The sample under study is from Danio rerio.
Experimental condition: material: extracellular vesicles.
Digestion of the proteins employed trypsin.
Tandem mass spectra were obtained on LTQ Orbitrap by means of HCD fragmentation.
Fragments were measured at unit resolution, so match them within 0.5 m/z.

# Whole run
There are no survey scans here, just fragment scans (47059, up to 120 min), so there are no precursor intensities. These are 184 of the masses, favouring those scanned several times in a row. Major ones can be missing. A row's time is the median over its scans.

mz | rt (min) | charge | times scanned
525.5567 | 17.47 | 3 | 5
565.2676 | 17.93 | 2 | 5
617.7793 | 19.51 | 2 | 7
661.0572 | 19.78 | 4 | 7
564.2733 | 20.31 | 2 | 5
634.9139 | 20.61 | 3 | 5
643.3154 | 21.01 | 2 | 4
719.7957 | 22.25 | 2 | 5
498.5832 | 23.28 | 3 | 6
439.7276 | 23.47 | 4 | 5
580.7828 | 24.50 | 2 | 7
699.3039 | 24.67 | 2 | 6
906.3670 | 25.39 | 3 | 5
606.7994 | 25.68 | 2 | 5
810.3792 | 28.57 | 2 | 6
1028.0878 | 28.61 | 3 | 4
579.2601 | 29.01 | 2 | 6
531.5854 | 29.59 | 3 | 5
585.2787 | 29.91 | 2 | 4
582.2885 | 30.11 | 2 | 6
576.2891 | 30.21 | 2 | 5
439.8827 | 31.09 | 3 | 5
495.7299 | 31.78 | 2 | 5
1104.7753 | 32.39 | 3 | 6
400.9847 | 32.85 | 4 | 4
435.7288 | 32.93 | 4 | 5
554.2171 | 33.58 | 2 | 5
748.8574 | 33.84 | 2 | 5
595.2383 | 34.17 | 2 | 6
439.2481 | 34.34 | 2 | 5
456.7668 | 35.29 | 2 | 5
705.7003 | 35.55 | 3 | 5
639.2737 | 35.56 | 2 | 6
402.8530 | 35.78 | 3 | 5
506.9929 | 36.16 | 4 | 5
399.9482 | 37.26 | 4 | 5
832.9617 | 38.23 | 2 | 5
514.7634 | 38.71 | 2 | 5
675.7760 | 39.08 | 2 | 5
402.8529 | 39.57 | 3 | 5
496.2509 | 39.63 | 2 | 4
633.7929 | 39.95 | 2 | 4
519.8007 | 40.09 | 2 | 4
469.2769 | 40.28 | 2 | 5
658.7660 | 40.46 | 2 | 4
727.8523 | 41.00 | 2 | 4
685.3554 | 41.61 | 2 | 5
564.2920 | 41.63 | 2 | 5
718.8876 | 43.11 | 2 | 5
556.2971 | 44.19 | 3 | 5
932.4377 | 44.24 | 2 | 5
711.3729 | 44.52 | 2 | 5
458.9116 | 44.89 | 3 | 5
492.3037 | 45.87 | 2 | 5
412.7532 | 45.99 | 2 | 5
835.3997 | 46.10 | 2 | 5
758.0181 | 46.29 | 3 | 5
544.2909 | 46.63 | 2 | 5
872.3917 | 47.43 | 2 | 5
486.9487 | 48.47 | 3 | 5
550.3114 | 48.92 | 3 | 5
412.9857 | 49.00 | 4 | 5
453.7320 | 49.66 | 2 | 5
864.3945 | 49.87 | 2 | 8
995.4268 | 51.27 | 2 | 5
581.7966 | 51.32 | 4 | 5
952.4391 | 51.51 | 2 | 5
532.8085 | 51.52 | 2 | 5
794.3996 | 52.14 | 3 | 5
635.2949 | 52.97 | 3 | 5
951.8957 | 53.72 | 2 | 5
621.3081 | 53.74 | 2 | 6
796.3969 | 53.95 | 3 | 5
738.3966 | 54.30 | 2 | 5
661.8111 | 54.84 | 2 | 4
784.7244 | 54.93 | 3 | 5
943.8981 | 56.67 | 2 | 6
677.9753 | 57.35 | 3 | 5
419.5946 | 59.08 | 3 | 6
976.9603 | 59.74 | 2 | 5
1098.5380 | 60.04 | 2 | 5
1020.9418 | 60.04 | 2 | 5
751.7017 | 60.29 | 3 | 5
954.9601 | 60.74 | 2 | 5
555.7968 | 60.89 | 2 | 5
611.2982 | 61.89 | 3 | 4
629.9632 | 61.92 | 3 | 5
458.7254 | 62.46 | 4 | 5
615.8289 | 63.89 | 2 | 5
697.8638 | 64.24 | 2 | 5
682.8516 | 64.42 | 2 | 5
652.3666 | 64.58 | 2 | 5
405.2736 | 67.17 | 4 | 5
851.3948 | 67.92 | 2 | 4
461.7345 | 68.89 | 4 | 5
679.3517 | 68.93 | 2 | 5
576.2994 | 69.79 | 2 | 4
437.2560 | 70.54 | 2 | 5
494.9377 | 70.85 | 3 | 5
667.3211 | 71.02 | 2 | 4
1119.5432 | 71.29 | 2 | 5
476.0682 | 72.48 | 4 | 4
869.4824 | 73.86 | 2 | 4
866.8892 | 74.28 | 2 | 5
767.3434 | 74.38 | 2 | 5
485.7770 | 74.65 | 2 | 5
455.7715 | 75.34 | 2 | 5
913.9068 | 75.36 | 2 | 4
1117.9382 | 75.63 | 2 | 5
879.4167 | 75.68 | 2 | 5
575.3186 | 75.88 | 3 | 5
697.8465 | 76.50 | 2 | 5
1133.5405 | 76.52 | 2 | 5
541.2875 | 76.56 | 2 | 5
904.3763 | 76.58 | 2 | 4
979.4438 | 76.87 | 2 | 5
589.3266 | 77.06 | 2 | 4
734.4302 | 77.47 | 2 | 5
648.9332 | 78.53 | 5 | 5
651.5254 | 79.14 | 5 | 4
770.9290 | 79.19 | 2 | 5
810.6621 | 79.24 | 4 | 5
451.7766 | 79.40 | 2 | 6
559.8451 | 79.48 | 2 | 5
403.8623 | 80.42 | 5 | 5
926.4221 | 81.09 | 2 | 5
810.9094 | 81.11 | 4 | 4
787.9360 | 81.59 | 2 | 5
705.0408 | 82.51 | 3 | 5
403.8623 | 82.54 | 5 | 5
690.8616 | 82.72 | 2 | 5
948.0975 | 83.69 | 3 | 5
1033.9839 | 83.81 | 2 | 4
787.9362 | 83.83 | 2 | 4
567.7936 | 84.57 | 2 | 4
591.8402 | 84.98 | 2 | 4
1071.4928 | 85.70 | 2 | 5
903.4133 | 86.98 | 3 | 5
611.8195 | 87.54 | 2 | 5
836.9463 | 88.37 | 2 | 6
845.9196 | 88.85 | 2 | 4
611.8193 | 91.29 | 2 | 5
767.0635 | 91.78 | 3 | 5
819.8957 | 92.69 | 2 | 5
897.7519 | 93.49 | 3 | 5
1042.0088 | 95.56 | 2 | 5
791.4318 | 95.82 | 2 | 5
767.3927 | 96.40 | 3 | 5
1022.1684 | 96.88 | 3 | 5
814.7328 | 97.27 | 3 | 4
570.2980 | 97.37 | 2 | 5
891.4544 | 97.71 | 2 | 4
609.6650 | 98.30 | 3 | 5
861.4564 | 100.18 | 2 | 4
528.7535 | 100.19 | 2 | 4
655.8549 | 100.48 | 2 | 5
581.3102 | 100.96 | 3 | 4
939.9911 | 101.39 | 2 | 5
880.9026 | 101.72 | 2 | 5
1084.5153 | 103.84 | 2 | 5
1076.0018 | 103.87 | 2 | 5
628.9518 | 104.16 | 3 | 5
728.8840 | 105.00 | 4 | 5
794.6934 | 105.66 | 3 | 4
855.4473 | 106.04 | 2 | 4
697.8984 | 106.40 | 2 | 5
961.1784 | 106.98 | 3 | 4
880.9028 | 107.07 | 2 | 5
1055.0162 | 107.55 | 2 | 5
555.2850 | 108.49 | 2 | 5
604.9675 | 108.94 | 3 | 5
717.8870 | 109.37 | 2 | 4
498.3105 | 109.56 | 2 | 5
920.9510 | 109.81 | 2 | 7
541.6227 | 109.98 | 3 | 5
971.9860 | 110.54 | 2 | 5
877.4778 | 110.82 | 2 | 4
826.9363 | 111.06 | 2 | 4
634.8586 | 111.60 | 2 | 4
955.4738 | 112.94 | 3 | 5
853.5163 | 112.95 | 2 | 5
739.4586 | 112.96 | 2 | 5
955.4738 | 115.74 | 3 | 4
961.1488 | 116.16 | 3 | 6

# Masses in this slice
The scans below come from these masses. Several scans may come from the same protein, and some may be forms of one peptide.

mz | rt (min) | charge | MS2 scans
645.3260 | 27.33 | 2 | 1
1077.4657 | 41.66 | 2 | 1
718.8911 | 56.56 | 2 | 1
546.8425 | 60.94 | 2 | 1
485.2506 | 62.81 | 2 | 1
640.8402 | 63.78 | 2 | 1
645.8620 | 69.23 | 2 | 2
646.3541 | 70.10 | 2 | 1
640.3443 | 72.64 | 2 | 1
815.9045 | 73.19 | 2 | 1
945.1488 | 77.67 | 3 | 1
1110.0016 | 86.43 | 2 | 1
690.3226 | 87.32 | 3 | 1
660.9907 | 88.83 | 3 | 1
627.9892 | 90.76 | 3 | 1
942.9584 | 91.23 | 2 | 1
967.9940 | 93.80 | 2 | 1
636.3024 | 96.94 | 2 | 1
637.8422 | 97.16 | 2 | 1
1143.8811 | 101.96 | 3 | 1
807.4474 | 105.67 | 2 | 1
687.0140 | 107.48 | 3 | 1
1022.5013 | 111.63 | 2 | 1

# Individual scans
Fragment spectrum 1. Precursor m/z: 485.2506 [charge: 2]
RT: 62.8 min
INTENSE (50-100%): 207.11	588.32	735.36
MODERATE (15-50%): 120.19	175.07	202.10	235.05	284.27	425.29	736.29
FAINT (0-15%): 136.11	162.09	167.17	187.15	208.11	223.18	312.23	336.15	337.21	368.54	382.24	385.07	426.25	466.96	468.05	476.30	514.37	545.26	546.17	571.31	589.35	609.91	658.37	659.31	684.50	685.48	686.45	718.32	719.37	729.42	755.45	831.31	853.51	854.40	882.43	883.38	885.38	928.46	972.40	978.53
Peak identities: 175.07 is y1; 312.23 is y2; 425.29 is y3; 588.32 is y4; 735.36 is y5; 368.54 is y5(2+); 882.43 is y6; 235.05 is b2; 382.24 is b3; 545.26 is b4; 658.37 is b5; 571.31 is y4-NH3; 718.32 is y5-NH3; 207.11 is a2; 476.30 is precursor-H2O(2+); 120.19 is immonium F; 136.11 is immonium Y; 426.25 is y3 iso1; 589.35 is y4 iso1; 736.29 is y5 iso1; 883.38 is y6 iso1
Best candidate: SFFYLHR (0.99)
From: Transmembrane protein 179-like (wu:fk60d11, Q08CJ8)

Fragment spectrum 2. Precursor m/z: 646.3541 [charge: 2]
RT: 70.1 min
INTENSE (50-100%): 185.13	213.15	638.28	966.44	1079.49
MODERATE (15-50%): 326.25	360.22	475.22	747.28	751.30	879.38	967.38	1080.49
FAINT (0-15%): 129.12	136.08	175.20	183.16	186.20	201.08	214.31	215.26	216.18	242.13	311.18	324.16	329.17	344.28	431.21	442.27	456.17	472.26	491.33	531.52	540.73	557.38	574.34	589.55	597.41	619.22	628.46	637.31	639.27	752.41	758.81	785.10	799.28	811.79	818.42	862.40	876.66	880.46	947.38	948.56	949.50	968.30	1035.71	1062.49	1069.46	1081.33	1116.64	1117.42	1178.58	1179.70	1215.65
Peak identities: 175.20 is y1; 360.22 is y3; 475.22 is y4; 638.28 is y5; 751.30 is y6; 879.38 is y7; 966.44 is y8; 1079.49 is y9; 540.73 is y9(2+); 1178.58 is y10; 213.15 is b2; 326.25 is b3; 862.40 is y7-NH3; 1062.49 is y9-NH3; 185.13 is a2; 136.08 is immonium Y; 639.27 is y5 iso1; 752.41 is y6 iso1; 880.46 is y7 iso1; 967.38 is y8 iso1; 1080.49 is y9 iso1; 1179.70 is y10 iso1
Best candidate: IVLSQLYN[Deamidated]GQR (0.98)
From: Periostin (postnb, A0A0R4IS83)

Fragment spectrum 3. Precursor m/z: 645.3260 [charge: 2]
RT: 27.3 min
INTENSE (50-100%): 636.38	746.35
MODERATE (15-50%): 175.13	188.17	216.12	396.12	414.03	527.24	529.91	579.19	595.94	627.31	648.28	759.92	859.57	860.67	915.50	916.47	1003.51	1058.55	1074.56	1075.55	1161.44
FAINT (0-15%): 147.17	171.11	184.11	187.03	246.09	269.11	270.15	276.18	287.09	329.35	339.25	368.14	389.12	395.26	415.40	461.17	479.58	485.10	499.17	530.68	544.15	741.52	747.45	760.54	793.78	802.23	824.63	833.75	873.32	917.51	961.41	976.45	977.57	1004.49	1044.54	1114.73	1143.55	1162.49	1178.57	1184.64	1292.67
Peak identities: 175.13 is y1; 246.09 is y2; 746.35 is y7; 859.57 is y8; 916.47 is y9; 1003.51 is y10; 1074.56 is y11; 216.12 is b2; 287.09 is b3; 544.15 is b6; 1044.54 is b11; 1143.55 is y12-H2O; 269.11 is b3-H2O; 270.15 is b3-NH3; 527.24 is b6-NH3; 188.17 is a2; 636.38 is precursor-H2O(2+); 747.45 is y7 iso1; 860.67 is y8 iso1; 917.51 is y9 iso1; 1004.49 is y10 iso1; 1075.55 is y11 iso1
Best candidate: QSASGLVGQESAR (0.99)
From: RuvB-like 1 (ruvbl1, Q8AWW7)

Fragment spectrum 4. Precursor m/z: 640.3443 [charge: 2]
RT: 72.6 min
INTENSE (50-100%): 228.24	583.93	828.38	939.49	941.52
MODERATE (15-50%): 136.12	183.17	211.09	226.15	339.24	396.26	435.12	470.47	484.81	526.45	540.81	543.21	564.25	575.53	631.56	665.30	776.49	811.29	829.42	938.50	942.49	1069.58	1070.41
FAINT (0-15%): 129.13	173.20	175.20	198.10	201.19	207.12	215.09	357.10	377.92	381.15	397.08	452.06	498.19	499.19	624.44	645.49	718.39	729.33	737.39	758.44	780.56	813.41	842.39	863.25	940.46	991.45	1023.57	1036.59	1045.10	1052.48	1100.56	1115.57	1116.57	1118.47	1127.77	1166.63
Peak identities: 175.20 is y1; 564.25 is y4; 665.30 is y5; 828.38 is y6; 941.52 is y7; 1069.58 is y8; 1166.63 is y9; 583.93 is y9(2+); 211.09 is b2; 339.24 is b3; 1052.48 is y8-NH3; 813.41 is b7-NH3; 183.17 is a2; 631.56 is precursor-H2O(2+); 136.12 is immonium Y; 829.42 is y6 iso1; 942.49 is y7 iso1; 1070.41 is y8 iso1
Best candidate: LPQIYTNFQR (0.99)
From: Lysosomal amino acid transporter 1 homolog (slc66a1, A0A8N7UY59)

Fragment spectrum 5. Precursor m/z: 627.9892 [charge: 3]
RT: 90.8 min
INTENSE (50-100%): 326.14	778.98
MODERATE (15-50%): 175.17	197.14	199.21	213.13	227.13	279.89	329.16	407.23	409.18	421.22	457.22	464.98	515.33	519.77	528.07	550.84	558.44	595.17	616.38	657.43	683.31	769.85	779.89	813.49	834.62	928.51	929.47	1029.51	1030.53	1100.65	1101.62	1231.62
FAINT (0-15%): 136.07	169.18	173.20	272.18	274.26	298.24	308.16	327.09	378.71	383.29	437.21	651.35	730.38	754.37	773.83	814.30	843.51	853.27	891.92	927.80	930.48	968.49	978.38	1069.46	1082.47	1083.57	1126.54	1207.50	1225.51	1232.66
Peak identities: 175.17 is y1; 274.26 is y2; 421.22 is y3; 558.44 is y4; 279.89 is y4(2+); 657.43 is y5; 329.16 is y5(2+); 378.71 is y6(2+); 813.49 is y7; 407.23 is y7(2+); 928.51 is y8; 464.98 is y8(2+); 1029.51 is y9; 515.33 is y9(2+); 1100.65 is y10; 550.84 is y10(2+); 1231.62 is y11; 616.38 is y11(2+); 730.38 is y13(2+); 778.98 is y14(2+); 519.77 is y14(3+); 843.51 is y15(2+); 891.92 is y16(2+); 595.17 is y16(3+); 197.14 is b2; 326.14 is b3; 651.35 is b6; 1069.46 is b10; 1126.54 is b11; 1225.51 is b12; 834.62 is y15-H2O(2+); 308.16 is b3-H2O; 1207.50 is b12-H2O; 169.18 is a2; 298.24 is a3; 754.37 is a7; 814.30 is y7 iso1; 929.47 is y8 iso1; 1030.53 is y9 iso1; 1101.62 is y10 iso1; 1232.66 is y11 iso1
Best candidate: VPEPDIMATN[Deamidated]GVVHFVR (0.99)
From: Periostin (postnb, A0A0R4IS83)

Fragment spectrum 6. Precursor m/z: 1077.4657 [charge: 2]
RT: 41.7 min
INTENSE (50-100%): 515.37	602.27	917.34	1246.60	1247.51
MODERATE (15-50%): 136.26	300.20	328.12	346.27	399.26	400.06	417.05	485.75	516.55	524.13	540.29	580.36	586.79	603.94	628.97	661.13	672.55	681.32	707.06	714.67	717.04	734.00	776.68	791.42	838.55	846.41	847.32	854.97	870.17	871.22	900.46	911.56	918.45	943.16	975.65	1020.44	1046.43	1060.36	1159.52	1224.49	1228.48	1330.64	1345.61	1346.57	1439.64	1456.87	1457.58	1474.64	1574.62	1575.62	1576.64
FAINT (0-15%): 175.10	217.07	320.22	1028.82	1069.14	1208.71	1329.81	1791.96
Peak identities: 175.10 is y1; 515.37 is y4; 602.27 is y5; 717.04 is y6; 846.41 is y7; 917.34 is y8; 1159.52 is y10; 1246.60 is y11; 1345.61 is y12; 1574.62 is y14; 1020.44 is y18(2+); 346.27 is b3; 417.05 is b4; 681.32 is b6; 900.46 is y8-NH3; 1228.48 is y11-H2O; 328.12 is b3-H2O; 399.26 is b4-H2O; 791.42 is b7-H2O; 217.07 is a2; 580.36 is b5 or y10(2+); 136.26 is immonium Y; 918.45 is y8 iso1; 1247.51 is y11 iso1; 1346.57 is y12 iso1
Best candidate: DETAYTQVSNQAEDSPENR (0.99)
From: Lysosome membrane protein 2a (scarb2a, Q8JGR8)

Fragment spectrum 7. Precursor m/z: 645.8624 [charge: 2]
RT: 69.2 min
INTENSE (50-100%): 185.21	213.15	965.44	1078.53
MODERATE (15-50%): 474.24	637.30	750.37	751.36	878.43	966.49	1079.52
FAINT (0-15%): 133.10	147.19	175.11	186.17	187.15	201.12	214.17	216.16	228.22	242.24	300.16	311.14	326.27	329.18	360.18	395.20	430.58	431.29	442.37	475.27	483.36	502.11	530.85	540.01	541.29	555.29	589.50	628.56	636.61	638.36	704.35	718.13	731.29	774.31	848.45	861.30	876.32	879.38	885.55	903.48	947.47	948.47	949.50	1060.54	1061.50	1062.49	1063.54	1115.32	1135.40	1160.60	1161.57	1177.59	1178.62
Relative to scan 2, the neutral mass is about 0.98 Da lighter. Shared peaks include scan 2's b2, b3, y1 and y3.
Peak identities: 175.11 is y1; 360.18 is y3; 474.24 is y4; 637.30 is y5; 750.37 is y6; 878.43 is y7; 965.44 is y8; 483.36 is y8(2+); 1078.53 is y9; 1177.59 is y10; 213.15 is b2; 326.27 is b3; 541.29 is b5; 861.30 is y7-NH3; 947.47 is y8-H2O; 948.47 is y8-NH3; 1060.54 is y9-H2O; 1061.50 is y9-NH3; 1160.60 is y10-NH3; 395.20 is b4-H2O; 185.21 is a2; 903.48 is a8; 475.27 is y4 iso1; 638.36 is y5 iso1; 751.36 is y6 iso1; 879.38 is y7 iso1; 949.50 is y8-NH3 iso1; 966.49 is y8 iso1; 1062.49 is y9-NH3 iso1; 1079.52 is y9 iso1; 1178.62 is y10 iso1
Best candidate: IVLSQLYNGQR (0.99)
From: Periostin (postnb, A0A0R4IS83)

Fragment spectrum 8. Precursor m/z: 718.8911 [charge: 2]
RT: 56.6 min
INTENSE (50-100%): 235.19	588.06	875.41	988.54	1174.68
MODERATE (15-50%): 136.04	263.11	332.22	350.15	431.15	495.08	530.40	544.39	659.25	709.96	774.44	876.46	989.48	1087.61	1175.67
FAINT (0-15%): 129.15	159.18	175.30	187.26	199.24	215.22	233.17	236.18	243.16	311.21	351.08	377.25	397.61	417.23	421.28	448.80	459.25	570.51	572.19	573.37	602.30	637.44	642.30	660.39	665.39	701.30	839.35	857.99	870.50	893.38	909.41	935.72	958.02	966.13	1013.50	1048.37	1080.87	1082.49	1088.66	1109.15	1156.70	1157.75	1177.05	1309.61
Peak identities: 175.30 is y1; 417.23 is y3; 530.40 is y4; 659.25 is y5; 774.44 is y6; 875.41 is y7; 988.54 is y8; 495.08 is y8(2+); 1087.61 is y9; 1174.68 is y10; 588.06 is y10(2+); 637.44 is y11(2+); 263.11 is b2; 350.15 is b3; 642.30 is y5-NH3; 1156.70 is y10-H2O; 1157.75 is y10-NH3; 332.22 is b3-H2O; 431.15 is b4-H2O; 235.19 is a2; 421.28 is a4; 544.39 is b5-H2O or y9(2+); 709.96 is precursor-H2O(2+); 351.08 is b3 iso1; 660.39 is y5 iso1; 876.46 is y7 iso1; 989.48 is y8 iso1; 1088.66 is y9 iso1; 1175.67 is y10 iso1
Best candidate: YVSVITDEINKR (0.99)
From: Protein ERGIC-53 precursor (lman1, A0AB13A3S9)

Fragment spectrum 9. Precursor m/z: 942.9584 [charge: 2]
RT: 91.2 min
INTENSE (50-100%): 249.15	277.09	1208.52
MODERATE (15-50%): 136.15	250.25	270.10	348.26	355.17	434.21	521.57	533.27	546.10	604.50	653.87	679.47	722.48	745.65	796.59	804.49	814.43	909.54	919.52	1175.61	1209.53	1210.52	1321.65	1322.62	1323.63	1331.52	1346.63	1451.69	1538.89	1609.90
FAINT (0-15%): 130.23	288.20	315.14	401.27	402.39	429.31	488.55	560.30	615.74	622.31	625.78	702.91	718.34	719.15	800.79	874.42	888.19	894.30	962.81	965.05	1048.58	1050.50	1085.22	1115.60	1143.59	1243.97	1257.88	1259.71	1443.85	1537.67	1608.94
Peak identities: 434.21 is y4; 533.27 is y5; 604.50 is y6; 804.49 is y8; 919.52 is y9; 1048.58 is y10; 1208.52 is y11; 1321.65 is y12; 1537.67 is y14; 277.09 is b2; 348.26 is b3; 1451.69 is b13; 249.15 is a2; 1209.53 is y11 iso1; 1322.62 is y12 iso1
Best candidate: YIASEIC[Carbamidomethyl]EDSIAVGMVK (0.99)
From: DNA (Cytosine-5-)-methyltransferase 3 beta, duplicate a isoform X1 (dnmt3ba, A0AC58G664)

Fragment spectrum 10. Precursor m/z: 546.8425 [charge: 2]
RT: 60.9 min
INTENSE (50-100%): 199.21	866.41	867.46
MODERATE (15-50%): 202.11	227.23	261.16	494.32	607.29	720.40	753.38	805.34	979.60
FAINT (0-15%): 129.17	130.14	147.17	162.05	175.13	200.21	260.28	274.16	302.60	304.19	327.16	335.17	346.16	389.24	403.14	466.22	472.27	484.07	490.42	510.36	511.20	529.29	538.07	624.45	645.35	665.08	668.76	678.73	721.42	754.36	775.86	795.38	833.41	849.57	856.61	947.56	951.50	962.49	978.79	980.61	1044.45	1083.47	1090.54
Peak identities: 147.17 is y1; 260.28 is y2; 510.36 is y4; 624.45 is y5; 753.38 is y6; 866.41 is y7; 979.60 is y8; 490.42 is y8(2+); 227.23 is b2; 720.40 is b6; 833.41 is b7; 129.17 is y1-H2O; 607.29 is y5-NH3; 849.57 is y7-NH3; 962.49 is y8-NH3; 199.21 is a2; 538.07 is precursor-H2O(2+); 721.42 is b6 iso1; 754.36 is y6 iso1; 867.46 is y7 iso1; 980.61 is y8 iso1
Best candidate: IILENHILK (0.99)
From: Periostin (postnb, A0A0R4IS83)

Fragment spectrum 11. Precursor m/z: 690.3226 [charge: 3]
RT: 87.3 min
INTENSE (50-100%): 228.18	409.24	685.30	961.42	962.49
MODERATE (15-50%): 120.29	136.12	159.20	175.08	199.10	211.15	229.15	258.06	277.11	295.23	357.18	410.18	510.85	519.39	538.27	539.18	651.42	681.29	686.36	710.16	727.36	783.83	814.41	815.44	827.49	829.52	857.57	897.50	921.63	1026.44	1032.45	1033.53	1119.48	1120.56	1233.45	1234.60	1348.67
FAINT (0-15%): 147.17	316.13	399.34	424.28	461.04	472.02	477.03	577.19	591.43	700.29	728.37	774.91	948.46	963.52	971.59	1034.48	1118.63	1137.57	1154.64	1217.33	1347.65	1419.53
Peak identities: 175.08 is y1; 409.24 is y3; 538.27 is y4; 685.30 is y5; 814.41 is y6; 961.42 is y7; 1032.45 is y8; 1119.48 is y9; 1233.45 is y10; 1347.65 is y11; 710.16 is y12(2+); 783.83 is y13(2+); 921.63 is y15(2+); 228.18 is b2; 357.18 is b3; 519.39 is b9(2+); 211.15 is b2-NH3; 651.42 is b5 or y16-H2O(3+); 410.18 is y3 iso1; 815.44 is y6 iso1; 1120.56 is y9 iso1
Best candidate: VQEFFANNSAFEFEPHR (0.99)
From: DNA (Cytosine-5-)-methyltransferase 3 beta, duplicate a isoform X1 (dnmt3ba, A0AC58G664)

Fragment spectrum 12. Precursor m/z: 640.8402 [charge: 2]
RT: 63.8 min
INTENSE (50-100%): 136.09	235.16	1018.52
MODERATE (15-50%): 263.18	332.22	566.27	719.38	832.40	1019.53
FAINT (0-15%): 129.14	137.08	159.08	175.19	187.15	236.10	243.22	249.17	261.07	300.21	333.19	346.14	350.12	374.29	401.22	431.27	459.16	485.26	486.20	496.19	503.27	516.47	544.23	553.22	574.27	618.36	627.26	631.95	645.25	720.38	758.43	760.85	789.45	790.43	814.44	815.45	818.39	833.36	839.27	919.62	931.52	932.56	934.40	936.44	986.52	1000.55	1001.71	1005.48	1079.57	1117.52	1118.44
Relative to scan 8, this peptide measures about 156.10 Da lighter. The peaks in common include scan 8's b2 and b3. Moved by the same mass: scan 8's y3 to 261.07 (y2 here), y4 to 374.29 (y3 here), y5 to 503.27 (y4 here), y6 to 618.36 (y5 here), y7 to 719.38 (y6 here).
Peak identities: 261.07 is y2; 374.29 is y3; 503.27 is y4; 618.36 is y5; 719.38 is y6; 832.40 is y7; 931.52 is y8; 1018.52 is y9; 263.18 is b2; 350.12 is b3; 129.14 is y1-H2O; 243.22 is y2-H2O; 485.26 is y4-H2O; 486.20 is y4-NH3; 814.44 is y7-H2O; 815.45 is y7-NH3; 1000.55 is y9-H2O; 332.22 is b3-H2O; 431.27 is b4-H2O; 544.23 is b5-H2O; 235.16 is a2; 631.95 is precursor-H2O(2+); 720.38 is y6 iso1; 833.36 is y7 iso1; 932.56 is y8 iso1; 1001.71 is y9-H2O iso1; 1019.53 is y9 iso1
Best candidate: YVSVITDEINK (0.99)
From: Protein ERGIC-53 precursor (lman1, A0AB13A3S9)

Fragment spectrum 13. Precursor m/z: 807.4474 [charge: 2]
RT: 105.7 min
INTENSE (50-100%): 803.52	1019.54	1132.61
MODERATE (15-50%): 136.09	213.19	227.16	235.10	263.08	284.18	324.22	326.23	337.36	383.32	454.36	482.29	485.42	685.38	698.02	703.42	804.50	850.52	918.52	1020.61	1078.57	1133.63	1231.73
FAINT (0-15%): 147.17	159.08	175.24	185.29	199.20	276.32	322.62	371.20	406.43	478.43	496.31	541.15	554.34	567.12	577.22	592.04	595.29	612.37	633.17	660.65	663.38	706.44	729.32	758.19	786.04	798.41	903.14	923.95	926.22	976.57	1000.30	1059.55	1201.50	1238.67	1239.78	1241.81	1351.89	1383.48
Peak identities: 175.24 is y1; 276.32 is y2; 706.44 is y6; 803.52 is y7; 918.52 is y8; 1019.54 is y9; 1132.61 is y10; 567.12 is y10(2+); 1231.73 is y11; 758.19 is y14(2+); 383.32 is b4; 482.29 is b5; 595.29 is b6; 454.36 is a5; 798.41 is precursor-H2O(2+); 804.50 is y7 iso1; 1020.61 is y9 iso1; 1133.63 is y10 iso1
Best candidate: VGPEVITDPAFLVTR (0.99)
From: U3 small nucleolar ribonucleoprotein protein IMP3 (imp3, A0A2R8QAU3)

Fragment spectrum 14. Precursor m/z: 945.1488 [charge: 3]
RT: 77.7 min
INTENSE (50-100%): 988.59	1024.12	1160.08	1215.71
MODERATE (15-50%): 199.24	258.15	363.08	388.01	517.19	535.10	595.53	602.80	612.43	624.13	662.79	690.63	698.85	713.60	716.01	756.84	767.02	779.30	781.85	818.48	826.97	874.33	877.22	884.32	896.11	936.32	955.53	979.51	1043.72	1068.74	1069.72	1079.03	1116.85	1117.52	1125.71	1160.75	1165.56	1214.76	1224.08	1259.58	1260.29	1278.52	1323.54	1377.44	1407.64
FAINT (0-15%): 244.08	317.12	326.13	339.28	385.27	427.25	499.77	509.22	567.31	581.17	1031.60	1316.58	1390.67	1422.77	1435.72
Peak identities: 955.53 is y8; 1068.74 is y9; 509.22 is y13(3+); 896.11 is y15(2+); 1160.08 is y21(2+); 1224.08 is y22(2+); 1259.58 is y23(2+); 1323.54 is y24(2+); 317.12 is b3; 388.01 is b4; 1422.77 is b14; 826.97 is b16(2+); 874.33 is b17-H2O(2+); 1278.52 is b24-H2O(2+)
Best candidate: TSQAQSGQAPSHELETIITTQHEVLK (0.90)
From: Protein ERGIC-53 precursor (lman1, A0AB13A3S9)

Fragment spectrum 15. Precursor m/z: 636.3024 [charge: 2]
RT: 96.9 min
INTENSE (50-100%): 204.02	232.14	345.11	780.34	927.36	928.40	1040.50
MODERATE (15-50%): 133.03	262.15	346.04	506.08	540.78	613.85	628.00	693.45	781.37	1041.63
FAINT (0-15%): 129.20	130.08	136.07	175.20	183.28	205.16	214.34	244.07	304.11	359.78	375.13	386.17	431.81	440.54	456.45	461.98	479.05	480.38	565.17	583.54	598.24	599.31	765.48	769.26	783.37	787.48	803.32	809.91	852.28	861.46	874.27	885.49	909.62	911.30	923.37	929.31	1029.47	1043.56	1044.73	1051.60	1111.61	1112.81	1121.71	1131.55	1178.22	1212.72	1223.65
Peak identities: 175.20 is y1; 565.17 is y4; 693.45 is y5; 780.34 is y6; 927.36 is y7; 1040.50 is y8; 1111.61 is y9; 232.14 is b2; 345.11 is b3; 911.30 is b8; 133.03 is a1; 204.02 is a2; 781.37 is y6 iso1; 928.40 is y7 iso1; 1041.63 is y8 iso1
Best candidate: C[Carbamidomethyl]ALFSQGFWR (0.99)
From: Transmembrane protein 179-like (wu:fk60d11, Q08CJ8)

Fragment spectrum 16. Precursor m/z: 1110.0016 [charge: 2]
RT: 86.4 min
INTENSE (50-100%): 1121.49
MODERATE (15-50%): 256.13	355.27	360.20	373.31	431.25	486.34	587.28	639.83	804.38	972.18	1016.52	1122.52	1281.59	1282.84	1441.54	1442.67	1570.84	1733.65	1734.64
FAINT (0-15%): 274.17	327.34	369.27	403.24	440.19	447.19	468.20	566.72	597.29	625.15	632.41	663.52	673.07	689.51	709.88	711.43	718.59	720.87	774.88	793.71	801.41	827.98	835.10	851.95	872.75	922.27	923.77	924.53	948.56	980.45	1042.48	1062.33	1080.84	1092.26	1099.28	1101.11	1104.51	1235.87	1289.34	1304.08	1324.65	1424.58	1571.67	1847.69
Peak identities: 360.20 is y3; 431.25 is y4; 804.38 is y7; 1121.49 is y10; 1281.59 is y11; 1441.54 is y12; 1570.84 is y13; 1733.65 is y14; 923.77 is y15(2+); 274.17 is b3; 373.31 is b4; 486.34 is b5; 1104.51 is y10-NH3; 1424.58 is y12-NH3; 256.13 is b3-H2O; 355.27 is b4-H2O; 468.20 is b5-H2O; 632.41 is y11-H2O(2+) or b6-NH3; 1101.11 is precursor-H2O(2+); 1122.52 is y10 iso1; 1442.67 is y12 iso1; 1571.67 is y13 iso1; 1734.64 is y14 iso1
Best candidate: TATVLYEC[Carbamidomethyl]C[Carbamidomethyl]PGYMELAGQR (0.99)
From: Periostin (postnb, A0A0R4IS83)

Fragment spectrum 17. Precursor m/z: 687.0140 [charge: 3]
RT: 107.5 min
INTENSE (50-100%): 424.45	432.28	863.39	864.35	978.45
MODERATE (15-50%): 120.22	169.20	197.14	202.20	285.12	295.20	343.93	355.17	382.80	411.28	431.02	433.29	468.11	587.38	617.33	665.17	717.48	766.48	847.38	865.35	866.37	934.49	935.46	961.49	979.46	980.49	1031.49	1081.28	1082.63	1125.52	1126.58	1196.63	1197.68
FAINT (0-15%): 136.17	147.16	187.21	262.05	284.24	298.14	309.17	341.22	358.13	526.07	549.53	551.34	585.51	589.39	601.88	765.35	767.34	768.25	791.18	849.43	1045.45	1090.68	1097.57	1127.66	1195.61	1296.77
Peak identities: 147.16 is y1; 262.05 is y2; 551.34 is y5; 665.17 is y6; 766.48 is y7; 863.39 is y8; 432.28 is y8(2+); 934.49 is y9; 468.11 is y9(2+); 197.14 is b2; 617.33 is b6; 309.17 is b6(2+); 382.80 is b7(2+); 978.45 is b9; 1125.52 is b10; 1196.63 is b11; 847.38 is b8-H2O; 169.20 is a2; 298.14 is a3; 1097.57 is a10; 120.22 is immonium F; 767.34 is y7 iso1; 979.46 is b9 iso1; 1197.68 is b11 iso1
Best candidate: [Delta:H(2)C(2)]-LGEPGHFTLFAPTNAAFDK (0.85)
From: Periostin (postnb, A0A0R4IS83)

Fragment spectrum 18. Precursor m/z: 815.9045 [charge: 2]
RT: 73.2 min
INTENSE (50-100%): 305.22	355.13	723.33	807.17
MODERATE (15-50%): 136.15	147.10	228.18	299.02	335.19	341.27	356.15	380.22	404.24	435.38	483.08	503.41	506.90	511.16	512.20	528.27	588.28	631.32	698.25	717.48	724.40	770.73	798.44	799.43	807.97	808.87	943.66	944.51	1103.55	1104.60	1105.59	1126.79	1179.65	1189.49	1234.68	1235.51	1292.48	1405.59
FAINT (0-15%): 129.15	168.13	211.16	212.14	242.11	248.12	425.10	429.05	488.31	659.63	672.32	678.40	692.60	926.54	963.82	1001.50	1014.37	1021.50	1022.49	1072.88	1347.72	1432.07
Peak identities: 147.10 is y1; 248.12 is y2; 305.22 is y3; 404.24 is y4; 503.41 is y5; 631.32 is y6; 943.66 is y9; 1103.55 is y10; 1234.68 is y11; 723.33 is y13(2+); 528.27 is b5; 129.15 is y1-H2O; 926.54 is y9-NH3; 168.13 is b2-H2O; 511.16 is b5-NH3; 380.22 is y7(2+) or b4-NH3; 807.17 is precursor-H2O(2+)
Best candidate: QGPNMC[Carbamidomethyl]ALQQVVGTK (0.99)
From: Periostin (postnb, A0A0R4IS83)

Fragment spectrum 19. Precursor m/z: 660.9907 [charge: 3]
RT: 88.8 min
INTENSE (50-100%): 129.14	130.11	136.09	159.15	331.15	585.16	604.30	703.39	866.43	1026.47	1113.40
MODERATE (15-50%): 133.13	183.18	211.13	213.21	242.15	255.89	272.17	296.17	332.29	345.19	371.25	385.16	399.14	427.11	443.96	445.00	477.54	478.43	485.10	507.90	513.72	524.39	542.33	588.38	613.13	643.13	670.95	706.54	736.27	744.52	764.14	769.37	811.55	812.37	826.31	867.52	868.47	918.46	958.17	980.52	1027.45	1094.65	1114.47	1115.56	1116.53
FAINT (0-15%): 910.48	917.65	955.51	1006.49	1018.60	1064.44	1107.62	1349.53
Peak identities: 331.15 is y3; 604.30 is y5; 703.39 is y6; 866.43 is y7; 1026.47 is y8; 513.72 is y8(2+); 1113.40 is y9; 242.15 is b2; 371.25 is b3; 585.16 is b5; 955.51 is b8; 1115.56 is b9; 769.37 is b12(2+); 826.31 is b13(2+); 129.14 is y1-H2O; 136.09 is immonium Y; 159.15 is immonium W; 867.52 is y7 iso1; 1027.45 is y8 iso1; 1114.47 is y9 iso1; 1116.53 is b9 iso1
Best candidate: LKEVDPWSC[Carbamidomethyl]YVC[Carbamidomethyl]LPSK (0.99)
From: DNA (Cytosine-5-)-methyltransferase 3 beta, duplicate a isoform X1 (dnmt3ba, A0AC58G664)

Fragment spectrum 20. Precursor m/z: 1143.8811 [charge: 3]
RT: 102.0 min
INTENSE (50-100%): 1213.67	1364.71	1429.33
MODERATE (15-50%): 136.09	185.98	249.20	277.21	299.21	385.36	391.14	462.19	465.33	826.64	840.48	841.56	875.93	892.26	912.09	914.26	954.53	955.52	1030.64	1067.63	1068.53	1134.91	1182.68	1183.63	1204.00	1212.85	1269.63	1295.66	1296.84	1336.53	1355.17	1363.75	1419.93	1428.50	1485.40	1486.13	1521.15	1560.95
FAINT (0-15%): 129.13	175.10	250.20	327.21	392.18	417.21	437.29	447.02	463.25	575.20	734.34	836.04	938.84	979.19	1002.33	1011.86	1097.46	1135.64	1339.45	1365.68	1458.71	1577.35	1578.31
Peak identities: 175.10 is y1; 385.36 is y3; 840.48 is y8; 954.53 is y9; 1067.63 is y10; 1182.68 is y11; 1458.71 is y13; 1212.85 is y21(2+); 1269.63 is y22(2+); 1363.75 is y24(2+); 1428.50 is y25(2+); 1577.35 is y28(2+); 277.21 is b2; 391.14 is b3; 462.19 is b4; 575.20 is b5; 836.04 is y15-H2O(2+); 249.20 is a2; 1295.66 is y12 or b22(2+); 136.09 is immonium Y; 392.18 is b3 iso1; 463.25 is b4 iso1; 955.52 is y9 iso1; 1183.63 is y11 iso1
Best candidate: YINAIEGMNPNEEEHETYLDINPTTGVPIR (0.99)
From: Lysosome membrane protein 2a (scarb2a, Q8JGR8)

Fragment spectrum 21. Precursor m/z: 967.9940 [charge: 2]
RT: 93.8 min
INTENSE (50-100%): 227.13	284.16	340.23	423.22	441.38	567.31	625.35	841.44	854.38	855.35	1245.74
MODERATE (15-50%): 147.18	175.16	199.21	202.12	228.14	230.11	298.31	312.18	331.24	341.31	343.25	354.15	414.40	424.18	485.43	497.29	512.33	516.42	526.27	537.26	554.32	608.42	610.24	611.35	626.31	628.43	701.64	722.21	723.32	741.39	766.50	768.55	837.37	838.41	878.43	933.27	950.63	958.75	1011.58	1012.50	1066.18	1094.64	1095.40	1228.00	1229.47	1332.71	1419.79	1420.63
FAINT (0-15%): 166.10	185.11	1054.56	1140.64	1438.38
Peak identities: 175.16 is y1; 841.44 is y7; 1011.58 is y9; 1245.74 is y11; 1332.71 is y12; 1094.64 is b11; 516.42 is y4 or b5; 1419.79 is y13 or b14; 1012.50 is y9 iso1
Best candidate: GTEDISSPHGIPLDLLDR (0.90)
From: RuvB-like 1 (ruvbl1, Q8AWW7)

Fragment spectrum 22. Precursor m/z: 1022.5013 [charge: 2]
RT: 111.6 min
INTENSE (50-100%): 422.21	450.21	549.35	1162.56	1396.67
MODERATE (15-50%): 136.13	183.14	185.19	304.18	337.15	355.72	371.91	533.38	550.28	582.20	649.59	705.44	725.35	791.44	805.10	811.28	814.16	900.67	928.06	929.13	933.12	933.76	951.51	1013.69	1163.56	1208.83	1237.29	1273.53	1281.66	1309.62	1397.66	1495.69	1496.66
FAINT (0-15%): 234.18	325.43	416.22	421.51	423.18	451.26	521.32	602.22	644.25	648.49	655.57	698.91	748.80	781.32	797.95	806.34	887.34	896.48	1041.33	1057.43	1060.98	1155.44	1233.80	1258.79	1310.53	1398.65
Peak identities: 304.18 is y2; 781.32 is y6; 1162.56 is y9; 1309.62 is y10; 655.57 is y10(2+); 1396.67 is y11; 698.91 is y11(2+); 1495.69 is y12; 797.95 is y13(2+); 337.15 is b4; 450.21 is b5; 549.35 is b6; 648.49 is b7; 422.21 is a5; 521.32 is a6; 951.51 is a10; 1013.69 is precursor-H2O(2+); 136.13 is immonium Y; 451.26 is b5 iso1; 550.28 is b6 iso1; 1163.56 is y9 iso1; 1310.53 is y10 iso1; 1397.66 is y11 iso1; 1496.66 is y12 iso1
Best candidate: [Gln->pyro-Glu]-QGAPIVVSFPHFYQADER (0.98)
From: Lysosome membrane protein 2a (scarb2a, Q8JGR8)

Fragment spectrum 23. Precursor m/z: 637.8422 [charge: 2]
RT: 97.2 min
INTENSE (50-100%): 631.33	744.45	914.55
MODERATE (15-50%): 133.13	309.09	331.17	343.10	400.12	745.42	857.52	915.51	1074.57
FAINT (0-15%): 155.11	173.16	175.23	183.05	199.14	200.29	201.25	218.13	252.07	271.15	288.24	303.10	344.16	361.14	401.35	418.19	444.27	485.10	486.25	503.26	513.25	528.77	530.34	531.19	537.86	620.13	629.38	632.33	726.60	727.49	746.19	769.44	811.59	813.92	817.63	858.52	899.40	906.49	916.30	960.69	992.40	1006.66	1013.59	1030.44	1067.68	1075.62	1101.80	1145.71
Peak identities: 175.23 is y1; 288.24 is y2; 530.34 is y4; 631.33 is y5; 744.45 is y6; 857.52 is y7; 914.55 is y8; 1074.57 is y9; 537.86 is y9(2+); 361.14 is b3; 418.19 is b4; 271.15 is y2-NH3; 528.77 is y9-H2O(2+); 183.05 is b2-H2O; 343.10 is b3-H2O; 400.12 is b4-H2O; 173.16 is a2; 503.26 is a5; 632.33 is y5 iso1; 858.52 is y7 iso1; 915.51 is y8 iso1; 1075.62 is y9 iso1
Best candidate: EAC[Carbamidomethyl]GIITELIR (0.99)
From: RuvB-like 1 (ruvbl1, Q8AWW7)

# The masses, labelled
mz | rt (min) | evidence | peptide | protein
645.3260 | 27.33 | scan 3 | QSASGLVGQESAR | ruvbl1
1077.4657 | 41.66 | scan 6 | DETAYTQVSNQAEDSPENR | scarb2a
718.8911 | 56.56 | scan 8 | YVSVITDEINKR | lman1
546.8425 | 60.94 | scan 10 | IILENHILK | postnb
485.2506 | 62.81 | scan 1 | SFFYLHR | wu:fk60d11
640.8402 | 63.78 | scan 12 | YVSVITDEINK | lman1
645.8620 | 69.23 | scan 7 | IVLSQLYNGQR | postnb
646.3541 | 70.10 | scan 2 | IVLSQLYN[Deamidated]GQR | postnb
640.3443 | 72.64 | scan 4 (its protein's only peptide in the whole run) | LPQIYTNFQR | slc66a1 (rests on one peptide)
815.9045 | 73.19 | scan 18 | QGPNMC[Carbamidomethyl]ALQQVVGTK | postnb
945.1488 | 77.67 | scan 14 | TSQAQSGQAPSHELETIITTQHEVLK | lman1
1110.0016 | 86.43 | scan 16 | TATVLYEC[Carbamidomethyl]C[Carbamidomethyl]PGYMELAGQR | postnb
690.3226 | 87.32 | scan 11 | VQEFFANNSAFEFEPHR | dnmt3ba
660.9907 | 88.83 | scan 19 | LKEVDPWSC[Carbamidomethyl]YVC[Carbamidomethyl]LPSK | dnmt3ba
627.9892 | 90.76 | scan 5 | VPEPDIMATN[Deamidated]GVVHFVR | postnb
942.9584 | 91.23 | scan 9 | YIASEIC[Carbamidomethyl]EDSIAVGMVK | dnmt3ba
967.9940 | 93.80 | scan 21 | GTEDISSPHGIPLDLLDR | ruvbl1
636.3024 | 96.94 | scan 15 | C[Carbamidomethyl]ALFSQGFWR | wu:fk60d11
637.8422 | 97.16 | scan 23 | EAC[Carbamidomethyl]GIITELIR | ruvbl1
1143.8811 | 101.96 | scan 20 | YINAIEGMNPNEEEHETYLDINPTTGVPIR | scarb2a
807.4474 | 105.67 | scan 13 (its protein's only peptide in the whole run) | VGPEVITDPAFLVTR | imp3 (rests on one peptide)
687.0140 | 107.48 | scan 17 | [Delta:H(2)C(2)]-LGEPGHFTLFAPTNAAFDK | postnb
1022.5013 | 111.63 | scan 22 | [Gln->pyro-Glu]-QGAPIVVSFPHFYQADER | scarb2a

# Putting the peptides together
- Scans 1 and 15: 2 peptides of Transmembrane protein 179-like (wu:fk60d11, Q08CJ8). These scans cover residues 40-49 and 98-104 of its 248 residues.
- Scans 2, 5, 7, 10, 16, 17 and 18: 6 peptides of Periostin (postnb, A0A0R4IS83). These scans cover residues 39-53, 72-90, 263-281, 427-435, 438-448 and 609-625 of its 797 residues.
- Scans 3, 21 and 23: 3 peptides of RuvB-like 1 (ruvbl1, Q8AWW7). These scans cover residues 34-57 and 340-357 of its 456 residues.
- Scans 6, 20 and 22: 3 peptides of Lysosome membrane protein 2a (scarb2a, Q8JGR8). These scans cover residues 339-386 and 492-510 of its 531 residues.
- Scans 8, 12 and 14: 3 peptides of Protein ERGIC-53 precursor (lman1, A0AB13A3S9). These scans cover residues 355-392 of its 503 residues.
- Scans 9, 11 and 19: 3 peptides of DNA (Cytosine-5-)-methyltransferase 3 beta, duplicate a isoform X1 (dnmt3ba, A0AC58G664). These scans cover residues 1163-1178, 1193-1209 and 1248-1264 of its 1500 residues.